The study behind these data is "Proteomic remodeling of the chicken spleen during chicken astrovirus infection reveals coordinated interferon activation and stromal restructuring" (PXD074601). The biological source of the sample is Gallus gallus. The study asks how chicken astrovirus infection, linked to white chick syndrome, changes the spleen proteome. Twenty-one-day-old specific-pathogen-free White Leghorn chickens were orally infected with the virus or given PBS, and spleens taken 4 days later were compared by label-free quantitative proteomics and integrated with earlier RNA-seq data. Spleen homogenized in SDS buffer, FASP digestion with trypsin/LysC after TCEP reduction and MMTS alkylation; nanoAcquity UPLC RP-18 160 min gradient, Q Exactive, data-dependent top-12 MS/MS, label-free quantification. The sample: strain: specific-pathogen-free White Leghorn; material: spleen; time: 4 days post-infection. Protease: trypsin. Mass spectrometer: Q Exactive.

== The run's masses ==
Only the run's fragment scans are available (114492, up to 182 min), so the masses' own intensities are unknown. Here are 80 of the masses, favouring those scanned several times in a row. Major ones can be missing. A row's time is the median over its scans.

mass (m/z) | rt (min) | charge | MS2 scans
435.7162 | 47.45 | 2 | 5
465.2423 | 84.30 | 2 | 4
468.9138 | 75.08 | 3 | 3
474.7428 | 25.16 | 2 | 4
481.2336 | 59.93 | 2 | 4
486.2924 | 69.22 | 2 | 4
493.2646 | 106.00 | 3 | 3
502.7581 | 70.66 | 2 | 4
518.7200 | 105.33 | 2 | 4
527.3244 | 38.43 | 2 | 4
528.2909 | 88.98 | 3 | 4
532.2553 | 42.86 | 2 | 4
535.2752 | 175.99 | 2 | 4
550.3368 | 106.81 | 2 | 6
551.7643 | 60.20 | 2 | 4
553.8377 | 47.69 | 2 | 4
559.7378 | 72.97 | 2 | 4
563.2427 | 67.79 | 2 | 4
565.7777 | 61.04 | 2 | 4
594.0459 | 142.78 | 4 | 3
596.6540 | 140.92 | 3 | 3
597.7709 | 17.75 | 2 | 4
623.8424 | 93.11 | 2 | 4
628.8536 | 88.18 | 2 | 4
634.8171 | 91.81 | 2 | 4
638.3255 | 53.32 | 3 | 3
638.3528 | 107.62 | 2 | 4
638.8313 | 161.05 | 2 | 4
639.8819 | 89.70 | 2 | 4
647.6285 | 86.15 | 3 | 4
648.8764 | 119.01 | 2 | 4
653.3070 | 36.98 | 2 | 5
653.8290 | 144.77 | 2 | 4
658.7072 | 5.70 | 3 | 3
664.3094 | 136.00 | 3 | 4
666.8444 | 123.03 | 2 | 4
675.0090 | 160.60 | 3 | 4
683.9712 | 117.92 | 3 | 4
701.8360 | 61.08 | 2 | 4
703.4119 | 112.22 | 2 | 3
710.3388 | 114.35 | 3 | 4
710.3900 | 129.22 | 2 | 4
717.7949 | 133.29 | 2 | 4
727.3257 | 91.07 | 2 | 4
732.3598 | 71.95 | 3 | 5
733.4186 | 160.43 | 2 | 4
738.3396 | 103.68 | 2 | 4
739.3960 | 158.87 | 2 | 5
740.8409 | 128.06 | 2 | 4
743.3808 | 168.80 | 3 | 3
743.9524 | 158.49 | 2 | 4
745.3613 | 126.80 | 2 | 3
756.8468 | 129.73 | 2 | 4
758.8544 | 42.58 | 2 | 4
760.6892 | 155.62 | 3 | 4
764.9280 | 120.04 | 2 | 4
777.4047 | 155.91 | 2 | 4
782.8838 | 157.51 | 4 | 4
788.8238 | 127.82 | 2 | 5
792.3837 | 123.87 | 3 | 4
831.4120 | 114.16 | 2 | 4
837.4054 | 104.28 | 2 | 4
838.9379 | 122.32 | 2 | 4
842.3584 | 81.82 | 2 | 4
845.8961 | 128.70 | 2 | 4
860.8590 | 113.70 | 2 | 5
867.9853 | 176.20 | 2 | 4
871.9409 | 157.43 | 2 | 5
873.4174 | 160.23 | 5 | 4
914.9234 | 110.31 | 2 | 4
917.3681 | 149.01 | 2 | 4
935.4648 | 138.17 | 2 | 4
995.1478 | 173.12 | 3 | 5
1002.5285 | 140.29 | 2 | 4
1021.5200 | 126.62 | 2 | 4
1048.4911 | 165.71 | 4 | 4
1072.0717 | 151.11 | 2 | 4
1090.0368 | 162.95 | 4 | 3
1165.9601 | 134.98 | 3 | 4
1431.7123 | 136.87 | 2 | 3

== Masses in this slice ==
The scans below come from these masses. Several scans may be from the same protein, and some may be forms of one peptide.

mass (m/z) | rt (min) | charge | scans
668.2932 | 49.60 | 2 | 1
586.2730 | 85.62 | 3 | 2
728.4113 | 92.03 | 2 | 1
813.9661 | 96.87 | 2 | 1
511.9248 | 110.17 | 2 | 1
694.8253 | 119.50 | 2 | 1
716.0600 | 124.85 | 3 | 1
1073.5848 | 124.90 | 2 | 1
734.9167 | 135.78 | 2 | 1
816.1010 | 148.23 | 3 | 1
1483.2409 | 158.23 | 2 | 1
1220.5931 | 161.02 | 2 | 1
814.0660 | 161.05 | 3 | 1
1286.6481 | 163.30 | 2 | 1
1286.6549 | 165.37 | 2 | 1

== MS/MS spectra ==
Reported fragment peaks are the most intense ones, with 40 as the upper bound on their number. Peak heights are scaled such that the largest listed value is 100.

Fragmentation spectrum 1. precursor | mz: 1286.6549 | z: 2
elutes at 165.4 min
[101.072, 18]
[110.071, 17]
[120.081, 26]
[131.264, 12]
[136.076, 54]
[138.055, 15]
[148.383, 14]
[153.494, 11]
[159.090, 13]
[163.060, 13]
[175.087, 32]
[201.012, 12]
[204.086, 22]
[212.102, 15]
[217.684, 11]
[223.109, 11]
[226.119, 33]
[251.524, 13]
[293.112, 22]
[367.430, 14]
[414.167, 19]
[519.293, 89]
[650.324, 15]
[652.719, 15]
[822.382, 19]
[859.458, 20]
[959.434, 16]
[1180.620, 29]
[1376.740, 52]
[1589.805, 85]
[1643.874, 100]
Top candidate: SYYEQTGVGPLPVVLFNGMPFQK as its M+1 isotope
Certainty: 90%
Protein: UDP-glucose ceramide glucosyltransferase-like 1 (UGGT1, A0A8V1A016)
Assigned peaks:
| m/z | ion |
|---|---|
| 519.293 | y4 |
| 1180.620 | y10 |
| 1376.740 | y12 |
| 414.167 | b3 |
| 223.109 | a2 |
| 293.112 | int. YE |
| 101.072 | immonium Q |
| 120.081 | immonium F |
| 136.076 | immonium Y |

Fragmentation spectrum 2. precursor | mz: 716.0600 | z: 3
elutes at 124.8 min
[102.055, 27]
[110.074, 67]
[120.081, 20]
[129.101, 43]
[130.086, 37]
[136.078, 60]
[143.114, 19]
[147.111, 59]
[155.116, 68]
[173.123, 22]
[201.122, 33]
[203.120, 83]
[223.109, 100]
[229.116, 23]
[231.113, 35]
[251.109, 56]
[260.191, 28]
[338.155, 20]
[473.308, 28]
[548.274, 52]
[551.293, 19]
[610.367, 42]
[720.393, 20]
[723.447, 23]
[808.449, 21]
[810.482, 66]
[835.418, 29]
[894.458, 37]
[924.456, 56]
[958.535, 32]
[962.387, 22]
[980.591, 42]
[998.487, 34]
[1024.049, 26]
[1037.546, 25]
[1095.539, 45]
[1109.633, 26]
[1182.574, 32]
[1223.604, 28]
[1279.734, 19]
Top candidate: VMEGLHSLGIEGLSLHNVLK
Certainty: 99%
Protein: UDP-glucose ceramide glucosyltransferase-like 1 (UGGT1, A0A8V1A016)
Assigned peaks:
| m/z | ion |
|---|---|
| 147.111 | y1 |
| 473.308 | y4 |
| 610.367 | y5 |
| 723.447 | y6 |
| 810.482 | y7 |
| 980.591 | y9 |
| 1109.633 | y10 |
| 1279.734 | y12 |
| 958.535 | y18(2+) |
| 1024.049 | y19(2+) |
| 231.113 | b2 |
| 924.456 | b9 |
| 1037.546 | b10 |
| 1223.604 | b12 |
| 894.458 | b17(2+) |
| 129.101 | y1-H2O |
| 130.086 | y1-NH3 |
| 203.120 | a2 |
| 201.122 | int. SL |
| 102.055 | immonium E |
| 110.074 | immonium H |
Looks chimeric with: SYSPYDMLESIK (2+, m/z 716.84): y6 720.393, y7 835.418, y8 998.487, y9 1095.539, y10 1182.574

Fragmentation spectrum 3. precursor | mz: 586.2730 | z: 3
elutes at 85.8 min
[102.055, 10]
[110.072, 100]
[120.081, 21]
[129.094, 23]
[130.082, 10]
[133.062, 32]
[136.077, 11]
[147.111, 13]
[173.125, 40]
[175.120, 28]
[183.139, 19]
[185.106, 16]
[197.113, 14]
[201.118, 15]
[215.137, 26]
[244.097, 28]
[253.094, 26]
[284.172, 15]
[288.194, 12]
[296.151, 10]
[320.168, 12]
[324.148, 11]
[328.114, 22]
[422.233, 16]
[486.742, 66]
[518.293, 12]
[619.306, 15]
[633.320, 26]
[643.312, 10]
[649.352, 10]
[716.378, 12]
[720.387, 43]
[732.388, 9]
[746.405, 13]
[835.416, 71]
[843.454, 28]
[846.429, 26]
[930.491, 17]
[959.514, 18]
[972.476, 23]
Top candidate: DQLDPDDLETVTMHK
Certainty: 90%
Protein: UDP-glucose ceramide glucosyltransferase-like 1 (UGGT1, A0A8V1A016)
Assigned peaks:
| m/z | ion |
|---|---|
| 147.111 | y1 |
| 284.172 | y2 |
| 716.378 | y6 |
| 643.312 | y11(2+) |
| 244.097 | b2 |
| 102.055 | immonium E |
| 110.072 | immonium H |
Looks chimeric with: VNINLSDELR (2+, m/z 586.82): y1 175.120, y5 619.306, y6 732.388, y7 846.429, y8 959.514

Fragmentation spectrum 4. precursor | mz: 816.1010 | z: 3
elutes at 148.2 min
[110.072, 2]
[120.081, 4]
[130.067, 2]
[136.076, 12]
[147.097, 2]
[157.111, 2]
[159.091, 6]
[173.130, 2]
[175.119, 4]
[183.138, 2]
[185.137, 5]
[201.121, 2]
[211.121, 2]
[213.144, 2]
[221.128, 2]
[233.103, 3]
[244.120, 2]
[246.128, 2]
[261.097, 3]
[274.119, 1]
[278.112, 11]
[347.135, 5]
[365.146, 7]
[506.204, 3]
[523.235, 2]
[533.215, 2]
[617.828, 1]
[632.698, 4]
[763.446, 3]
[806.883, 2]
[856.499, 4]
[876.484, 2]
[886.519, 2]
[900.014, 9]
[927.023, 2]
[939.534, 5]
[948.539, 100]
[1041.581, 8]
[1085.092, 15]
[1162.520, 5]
Top candidate: YNSWPSSVQELLRPTFPGVIR
Certainty: 90%
Protein: UDP-glucose ceramide glucosyltransferase-like 1 (UGGT1, A0A8V1A016)
Assigned peaks:
| m/z | ion |
|---|---|
| 175.119 | y1 |
| 886.519 | y8 |
| 763.446 | y13(2+) |
| 856.499 | y15(2+) |
| 900.014 | y16(2+) |
| 948.539 | y17(2+) |
| 1041.581 | y18(2+) |
| 1085.092 | y19(2+) |
| 278.112 | b2 |
| 365.146 | b3 |
| 939.534 | y17-H2O(2+) |
| 347.135 | b3-H2O |
| 533.215 | b4-H2O |
| 274.119 | int. SW |
| 120.081 | immonium F |
| 136.076 | immonium Y |
| 159.091 | immonium W |

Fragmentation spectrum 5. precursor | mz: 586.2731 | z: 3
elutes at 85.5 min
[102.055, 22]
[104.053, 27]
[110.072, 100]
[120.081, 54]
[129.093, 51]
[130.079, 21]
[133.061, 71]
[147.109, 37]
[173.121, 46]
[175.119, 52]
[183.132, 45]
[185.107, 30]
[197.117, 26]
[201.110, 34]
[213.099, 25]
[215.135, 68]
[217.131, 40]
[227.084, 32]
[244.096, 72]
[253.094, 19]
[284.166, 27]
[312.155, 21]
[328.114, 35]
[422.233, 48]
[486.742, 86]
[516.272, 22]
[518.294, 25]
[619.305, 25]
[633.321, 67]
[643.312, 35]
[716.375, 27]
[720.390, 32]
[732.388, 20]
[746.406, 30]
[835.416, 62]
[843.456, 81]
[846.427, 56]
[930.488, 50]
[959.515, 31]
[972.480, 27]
Same precursor as scan 3 and at about the same time. Shared peaks include scan 3's b2, y2, y6 and y11(2+).
Top candidate: DQLDPDDLETVTMHK
Certainty: 90%
Protein: UDP-glucose ceramide glucosyltransferase-like 1 (UGGT1, A0A8V1A016)
Assigned peaks:
| m/z | ion |
|---|---|
| 284.166 | y2 |
| 716.375 | y6 |
| 643.312 | y11(2+) |
| 244.096 | b2 |
| 102.055 | immonium E |
| 104.053 | immonium M |
| 110.072 | immonium H |
Looks chimeric with: VNINLSDELR (2+, m/z 586.82): y1 175.119, y5 619.305, y6 732.388, y7 846.427, y8 959.515

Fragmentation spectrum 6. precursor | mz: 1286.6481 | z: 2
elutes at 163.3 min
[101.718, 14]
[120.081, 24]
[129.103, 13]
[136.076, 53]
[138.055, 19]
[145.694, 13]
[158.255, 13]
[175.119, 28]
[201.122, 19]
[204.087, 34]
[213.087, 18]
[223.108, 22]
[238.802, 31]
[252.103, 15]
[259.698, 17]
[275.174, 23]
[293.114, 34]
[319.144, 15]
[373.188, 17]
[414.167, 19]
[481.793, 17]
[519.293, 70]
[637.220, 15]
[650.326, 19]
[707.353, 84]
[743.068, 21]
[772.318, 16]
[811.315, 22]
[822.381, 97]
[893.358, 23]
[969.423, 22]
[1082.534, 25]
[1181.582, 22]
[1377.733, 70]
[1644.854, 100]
Top candidate: SYYEQTGVGPLPVVLFN(+0.98)GMPFQK
Certainty: 99%
Protein: UDP-glucose ceramide glucosyltransferase-like 1 (UGGT1, A0A8V1A016)
Assigned peaks:
| m/z | ion |
|---|---|
| 275.174 | y2 |
| 519.293 | y4 |
| 650.326 | y5 |
| 707.353 | y6 |
| 822.381 | y7 |
| 1082.534 | y9 |
| 1181.582 | y10 |
| 1377.733 | y12 |
| 1644.854 | y15 |
| 414.167 | b3 |
| 772.318 | b6 |
| 129.103 | y1-H2O |
| 811.315 | b7-H2O |
| 223.108 | a2 |
| 293.114 | int. YE |
| 373.188 | int. PFQ |
| 120.081 | immonium F |
| 136.076 | immonium Y |

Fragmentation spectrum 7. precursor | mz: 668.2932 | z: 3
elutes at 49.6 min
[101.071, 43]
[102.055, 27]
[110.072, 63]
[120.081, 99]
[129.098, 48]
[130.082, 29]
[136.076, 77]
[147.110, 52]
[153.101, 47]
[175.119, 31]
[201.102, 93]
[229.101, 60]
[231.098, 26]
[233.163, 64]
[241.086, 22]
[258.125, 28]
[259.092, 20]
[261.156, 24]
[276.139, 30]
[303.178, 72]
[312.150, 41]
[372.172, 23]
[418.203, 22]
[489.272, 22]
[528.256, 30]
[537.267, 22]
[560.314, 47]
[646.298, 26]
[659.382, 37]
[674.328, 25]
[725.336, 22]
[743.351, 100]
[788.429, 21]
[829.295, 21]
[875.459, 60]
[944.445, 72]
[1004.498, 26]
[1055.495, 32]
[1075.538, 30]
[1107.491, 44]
Top candidate: TSEHDGSDYSTYHEMLK as its M+3 isotope
Certainty: 60%
Protein: UDP-glucose ceramide glucosyltransferase-like 1 (UGGT1, A0A8V1A016), if the peptide is right
Assigned peaks:
| m/z | ion |
|---|---|
| 829.295 | b8 |
| 102.055 | immonium E |
| 110.072 | immonium H |
| 136.076 | immonium Y |

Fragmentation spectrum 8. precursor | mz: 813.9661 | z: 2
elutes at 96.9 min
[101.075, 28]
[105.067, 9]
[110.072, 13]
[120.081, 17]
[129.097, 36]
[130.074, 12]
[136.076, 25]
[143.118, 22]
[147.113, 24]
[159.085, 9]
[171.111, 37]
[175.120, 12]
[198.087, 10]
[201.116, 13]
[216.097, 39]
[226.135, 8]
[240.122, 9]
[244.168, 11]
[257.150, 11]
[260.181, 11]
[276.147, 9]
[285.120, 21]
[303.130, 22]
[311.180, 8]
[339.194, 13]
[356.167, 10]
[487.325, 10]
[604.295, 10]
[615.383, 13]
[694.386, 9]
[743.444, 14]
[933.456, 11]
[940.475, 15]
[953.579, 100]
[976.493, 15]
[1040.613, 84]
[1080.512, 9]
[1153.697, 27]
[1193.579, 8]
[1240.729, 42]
Top candidate: VASQSLSPLQQNLLK as its M+1 isotope
Certainty: 99%
Protein: UDP-glucose ceramide glucosyltransferase-like 1 (UGGT1, A0A8V1A016)
Assigned peaks:
| m/z | ion |
|---|---|
| 147.113 | y1 |
| 487.325 | y4 |
| 615.383 | y5 |
| 743.444 | y6 |
| 953.579 | y8 |
| 1040.613 | y9 |
| 1153.697 | y10 |
| 1240.729 | y11 |
| 171.111 | b2 |
| 143.118 | a2 |
| 198.087 | int. SQ-H2O |
| 216.097 | int. SQ |
| 285.120 | int. SQS-H2O |
| 303.130 | int. SQS |
| 694.386 | int. PLQQNL |

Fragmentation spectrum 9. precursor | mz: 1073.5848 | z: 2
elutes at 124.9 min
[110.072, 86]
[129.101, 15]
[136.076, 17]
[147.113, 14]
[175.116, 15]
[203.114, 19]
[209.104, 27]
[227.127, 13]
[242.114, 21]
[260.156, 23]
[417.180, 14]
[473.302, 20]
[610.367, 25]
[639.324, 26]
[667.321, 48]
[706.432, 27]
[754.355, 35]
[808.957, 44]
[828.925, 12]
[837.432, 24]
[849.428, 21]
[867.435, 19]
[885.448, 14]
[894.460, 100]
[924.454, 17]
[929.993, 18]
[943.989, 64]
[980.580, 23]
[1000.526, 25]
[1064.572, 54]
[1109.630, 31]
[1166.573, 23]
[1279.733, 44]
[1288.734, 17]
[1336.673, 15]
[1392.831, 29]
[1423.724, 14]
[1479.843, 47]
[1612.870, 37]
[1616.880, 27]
Same neutral mass as scan 2, at another charge and at about the same time. The peaks in common include that scan's b9, b17(2+), y1, y4, y5, y9, y10 and y12.
Top candidate: VMEGLHSLGIEGLSLHNVLK
Certainty: 99%
Protein: UDP-glucose ceramide glucosyltransferase-like 1 (UGGT1, A0A8V1A016)
Assigned peaks:
| m/z | ion |
|---|---|
| 147.113 | y1 |
| 473.302 | y4 |
| 610.367 | y5 |
| 980.580 | y9 |
| 1109.630 | y10 |
| 1279.733 | y12 |
| 1392.831 | y13 |
| 1479.843 | y14 |
| 1616.880 | y15 |
| 808.957 | y15(2+) |
| 417.180 | b4 |
| 667.321 | b6 |
| 754.355 | b7 |
| 867.435 | b8 |
| 924.454 | b9 |
| 1166.573 | b11 |
| 1336.673 | b13 |
| 1423.724 | b14 |
| 837.432 | b16(2+) |
| 894.460 | b17(2+) |
| 943.989 | b18(2+) |
| 1000.526 | b19(2+) |
| 129.101 | y1-H2O |
| 706.432 | y6-NH3 |
| 849.428 | b8-H2O |
| 885.448 | b17-H2O(2+) |
| 639.324 | a6 |
| 1064.572 | parent-H2O(2+) |
| 110.072 | immonium H |

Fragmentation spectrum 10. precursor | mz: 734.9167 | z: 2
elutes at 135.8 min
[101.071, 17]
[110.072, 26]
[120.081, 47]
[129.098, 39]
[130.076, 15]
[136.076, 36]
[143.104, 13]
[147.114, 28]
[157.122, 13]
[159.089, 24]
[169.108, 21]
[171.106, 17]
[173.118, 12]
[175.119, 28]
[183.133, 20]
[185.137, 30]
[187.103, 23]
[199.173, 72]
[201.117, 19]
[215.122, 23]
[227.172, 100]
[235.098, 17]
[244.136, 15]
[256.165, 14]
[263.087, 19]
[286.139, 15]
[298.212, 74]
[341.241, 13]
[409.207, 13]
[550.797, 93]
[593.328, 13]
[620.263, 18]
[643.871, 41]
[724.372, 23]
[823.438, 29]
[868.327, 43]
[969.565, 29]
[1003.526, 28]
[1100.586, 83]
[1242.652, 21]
Top candidate: ILAAPPVDALMVMK
Certainty: 90%
Protein: UDP-glucose ceramide glucosyltransferase-like 1 (UGGT1, A0A8V1A016)
Assigned peaks:
| m/z | ion |
|---|---|
| 147.114 | y1 |
| 1003.526 | y9 |
| 1100.586 | y10 |
| 550.797 | y10(2+) |
| 1242.652 | y12 |
| 227.172 | b2 |
| 298.212 | b3 |
| 256.165 | int. LAA |
| 286.139 | int. VDA |
| 409.207 | int. PPVD |
| 593.328 | int. PPVDAL |

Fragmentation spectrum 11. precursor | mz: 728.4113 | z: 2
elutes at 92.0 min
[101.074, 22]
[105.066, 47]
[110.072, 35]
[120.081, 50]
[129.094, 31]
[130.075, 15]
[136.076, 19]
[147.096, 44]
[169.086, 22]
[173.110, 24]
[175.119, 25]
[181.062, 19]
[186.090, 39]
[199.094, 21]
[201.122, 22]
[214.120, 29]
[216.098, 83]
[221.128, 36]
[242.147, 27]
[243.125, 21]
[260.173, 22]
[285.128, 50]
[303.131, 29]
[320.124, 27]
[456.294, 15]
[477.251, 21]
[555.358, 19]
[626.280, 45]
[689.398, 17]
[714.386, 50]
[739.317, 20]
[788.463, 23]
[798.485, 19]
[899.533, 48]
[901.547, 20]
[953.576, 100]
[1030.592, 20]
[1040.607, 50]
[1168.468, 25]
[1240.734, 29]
Top candidate: SQSLSPLQQNLLK
Certainty: 50%
Protein: UDP-glucose ceramide glucosyltransferase-like 1 (UGGT1, A0A8V1A016), if the peptide is right
Assigned peaks:
| m/z | ion |
|---|---|
| 953.576 | y8 |
| 1040.607 | y9 |
| 1240.734 | y11 |
| 216.098 | b2 |
| 303.131 | b3 |

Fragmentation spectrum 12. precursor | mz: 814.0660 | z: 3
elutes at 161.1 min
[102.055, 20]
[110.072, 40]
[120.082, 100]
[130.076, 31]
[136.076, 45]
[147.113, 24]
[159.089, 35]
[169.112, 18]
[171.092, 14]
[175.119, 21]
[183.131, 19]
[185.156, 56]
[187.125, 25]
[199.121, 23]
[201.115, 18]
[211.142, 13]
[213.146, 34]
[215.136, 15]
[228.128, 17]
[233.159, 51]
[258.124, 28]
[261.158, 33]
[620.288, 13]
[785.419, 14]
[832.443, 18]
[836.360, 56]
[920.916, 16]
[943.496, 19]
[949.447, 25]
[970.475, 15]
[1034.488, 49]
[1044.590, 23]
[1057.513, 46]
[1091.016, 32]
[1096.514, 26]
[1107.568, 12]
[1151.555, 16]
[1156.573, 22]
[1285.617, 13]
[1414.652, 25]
Top candidate: WSSTPLLLETSEFLSEESQEK
Certainty: 90%
Protein: UDP-glucose ceramide glucosyltransferase-like 1 (UGGT1, A0A8V1A016)
Assigned peaks:
| m/z | ion |
|---|---|
| 147.113 | y1 |
| 620.288 | y5 |
| 836.360 | y7 |
| 949.447 | y8 |
| 1096.514 | y9 |
| 785.419 | b7 |
| 102.055 | immonium E |
| 120.082 | immonium F |
| 159.089 | immonium W |
Looks chimeric with: VIEEVSDMFAFIAR (2+, m/z 813.91): y1 175.119, y8 970.475, y9 1057.513, y10 1156.573, y11 1285.617

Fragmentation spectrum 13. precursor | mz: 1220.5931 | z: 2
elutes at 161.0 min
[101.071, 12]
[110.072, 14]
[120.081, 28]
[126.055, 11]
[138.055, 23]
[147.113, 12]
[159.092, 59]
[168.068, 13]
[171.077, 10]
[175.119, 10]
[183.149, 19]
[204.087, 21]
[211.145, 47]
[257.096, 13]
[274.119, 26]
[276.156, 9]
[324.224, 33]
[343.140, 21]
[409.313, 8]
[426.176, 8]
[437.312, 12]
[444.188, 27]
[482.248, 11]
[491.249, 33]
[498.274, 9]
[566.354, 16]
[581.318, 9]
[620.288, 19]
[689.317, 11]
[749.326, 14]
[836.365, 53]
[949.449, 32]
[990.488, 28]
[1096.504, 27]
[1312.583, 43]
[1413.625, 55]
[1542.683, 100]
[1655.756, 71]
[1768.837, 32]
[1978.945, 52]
Same neutral mass as scan 12, in a different charge state and at about the same time. Shared peaks include scan 12's y1, y5, y7, y8 and y9.
Top candidate: WSSTPLLLETSEFLSEESQEK
Certainty: 99%
Protein: UDP-glucose ceramide glucosyltransferase-like 1 (UGGT1, A0A8V1A016)
Assigned peaks:
| m/z | ion |
|---|---|
| 147.113 | y1 |
| 276.156 | y2 |
| 491.249 | y4 |
| 620.288 | y5 |
| 749.326 | y6 |
| 836.365 | y7 |
| 949.449 | y8 |
| 1096.504 | y9 |
| 1312.583 | y11 |
| 1413.625 | y12 |
| 1542.683 | y13 |
| 1655.756 | y14 |
| 1768.837 | y15 |
| 274.119 | b2 |
| 343.140 | b3-H2O |
| 444.188 | b4-H2O |
| 183.149 | int. PL-CO |
| 211.145 | int. PL |
| 437.312 | int. PLLL |
| 566.354 | int. PLLLE |
| 101.071 | immonium Q |
| 120.081 | immonium F |
| 159.092 | immonium W |

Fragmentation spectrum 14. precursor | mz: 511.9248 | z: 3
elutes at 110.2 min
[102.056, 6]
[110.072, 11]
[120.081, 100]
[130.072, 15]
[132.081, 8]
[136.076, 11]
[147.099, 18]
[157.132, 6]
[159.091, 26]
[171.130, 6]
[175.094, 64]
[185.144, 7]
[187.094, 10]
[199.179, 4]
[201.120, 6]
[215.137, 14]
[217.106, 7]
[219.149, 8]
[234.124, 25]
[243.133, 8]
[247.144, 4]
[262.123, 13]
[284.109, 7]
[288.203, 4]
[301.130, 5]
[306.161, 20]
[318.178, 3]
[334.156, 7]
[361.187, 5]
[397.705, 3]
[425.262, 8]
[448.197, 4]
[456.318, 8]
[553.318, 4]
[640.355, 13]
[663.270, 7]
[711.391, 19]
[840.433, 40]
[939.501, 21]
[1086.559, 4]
Top candidate: FWNFVEASQHIR
Certainty: 99%
Protein: UDP-glucose ceramide glucosyltransferase-like 1 (UGGT1, A0A8V1A016)
Assigned peaks:
| m/z | ion |
|---|---|
| 288.203 | y2 |
| 425.262 | y3 |
| 553.318 | y4 |
| 640.355 | y5 |
| 711.391 | y6 |
| 840.433 | y7 |
| 939.501 | y8 |
| 334.156 | b2 |
| 448.197 | b3 |
| 306.161 | a2 |
| 219.149 | int. FV-CO |
| 247.144 | int. FV |
| 301.130 | int. WN |
| 361.187 | int. NFV |
| 102.056 | immonium E |
| 110.072 | immonium H |
| 120.081 | immonium F |
| 159.091 | immonium W |

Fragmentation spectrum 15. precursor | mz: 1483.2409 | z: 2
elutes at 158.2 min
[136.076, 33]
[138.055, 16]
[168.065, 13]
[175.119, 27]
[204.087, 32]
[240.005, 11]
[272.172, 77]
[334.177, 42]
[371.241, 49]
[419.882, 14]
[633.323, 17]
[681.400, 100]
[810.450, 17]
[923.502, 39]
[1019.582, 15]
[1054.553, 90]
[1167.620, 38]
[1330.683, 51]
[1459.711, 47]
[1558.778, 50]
Top candidate: AVYLGELSNDQDVVEYIMNQPNVVPR as its M+3 isotope
Certainty: 90%
Protein: UDP-glucose ceramide glucosyltransferase-like 1 (UGGT1, A0A8V1A016)
Assigned peaks:
| m/z | ion |
|---|---|
| 175.119 | y1 |
| 272.172 | y2 |
| 371.241 | y3 |
| 681.400 | y6 |
| 923.502 | y8 |
| 1054.553 | y9 |
| 1167.620 | y10 |
| 1330.683 | y11 |
| 1459.711 | y12 |
| 1558.778 | y13 |
| 334.177 | b3 |
| 633.323 | b6 |
| 136.076 | immonium Y |

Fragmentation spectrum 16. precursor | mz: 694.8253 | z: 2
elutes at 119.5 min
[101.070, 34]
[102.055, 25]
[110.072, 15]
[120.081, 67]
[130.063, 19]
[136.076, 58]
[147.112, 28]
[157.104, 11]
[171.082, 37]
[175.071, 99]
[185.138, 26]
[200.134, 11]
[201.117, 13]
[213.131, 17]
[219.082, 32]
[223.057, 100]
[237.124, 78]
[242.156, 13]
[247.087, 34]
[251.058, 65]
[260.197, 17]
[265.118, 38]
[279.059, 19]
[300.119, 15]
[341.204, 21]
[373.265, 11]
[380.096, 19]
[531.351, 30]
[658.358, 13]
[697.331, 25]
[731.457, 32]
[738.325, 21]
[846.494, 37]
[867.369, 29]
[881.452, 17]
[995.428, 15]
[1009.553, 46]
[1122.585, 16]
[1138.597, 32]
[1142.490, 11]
Top candidate: TC(+45.99)EYDSLGTLLK
Certainty: 99%
Protein: UDP-glucose ceramide glucosyltransferase-like 1 (UGGT1, A0A8V1A016)
Assigned peaks:
| m/z | ion |
|---|---|
| 147.112 | y1 |
| 260.197 | y2 |
| 531.351 | y5 |
| 731.457 | y7 |
| 846.494 | y8 |
| 1009.553 | y9 |
| 1138.597 | y10 |
| 380.096 | b3 |
| 223.057 | a2 |
| 102.055 | immonium E |
| 136.076 | immonium Y |

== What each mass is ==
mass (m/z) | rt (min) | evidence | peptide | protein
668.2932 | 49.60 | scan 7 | TSEHDGSDYSTYHEMLK as its M+3 isotope (uncertain) | UGGT1, if the peptide is right
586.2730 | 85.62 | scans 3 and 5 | DQLDPDDLETVTMHK | UGGT1
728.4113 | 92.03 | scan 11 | SQSLSPLQQNLLK (uncertain) | UGGT1, if the peptide is right
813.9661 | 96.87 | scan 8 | VASQSLSPLQQNLLK as its M+1 isotope | UGGT1
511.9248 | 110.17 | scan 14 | FWNFVEASQHIR | UGGT1
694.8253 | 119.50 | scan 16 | TC(+45.99)EYDSLGTLLK | UGGT1
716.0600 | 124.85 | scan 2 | VMEGLHSLGIEGLSLHNVLK | UGGT1
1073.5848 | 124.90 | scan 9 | VMEGLHSLGIEGLSLHNVLK | UGGT1
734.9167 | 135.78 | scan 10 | ILAAPPVDALMVMK | UGGT1
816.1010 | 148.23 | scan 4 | YNSWPSSVQELLRPTFPGVIR | UGGT1
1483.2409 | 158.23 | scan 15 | AVYLGELSNDQDVVEYIMNQPNVVPR as its M+3 isotope | UGGT1
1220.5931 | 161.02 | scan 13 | WSSTPLLLETSEFLSEESQEK | UGGT1
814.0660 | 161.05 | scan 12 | WSSTPLLLETSEFLSEESQEK | UGGT1
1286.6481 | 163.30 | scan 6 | SYYEQTGVGPLPVVLFN(+0.98)GMPFQK | UGGT1
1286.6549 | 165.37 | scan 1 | SYYEQTGVGPLPVVLFNGMPFQK as its M+1 isotope | UGGT1

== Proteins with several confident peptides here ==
- Scans 1, 2, 3, 4, 5, 6, 8, 9, 10, 12, 13, 14, 15 and 16: 10 peptides of UDP-glucose ceramide glucosyltransferase-like 1 (UGGT1, A0A8V1A016). These scans cover residues 32-64, 82-96, 135-146, 311-324, 397-416, 447-467, 598-635 and 646-671 of its 1531 residues. Scans 7 and 11 may belong here too.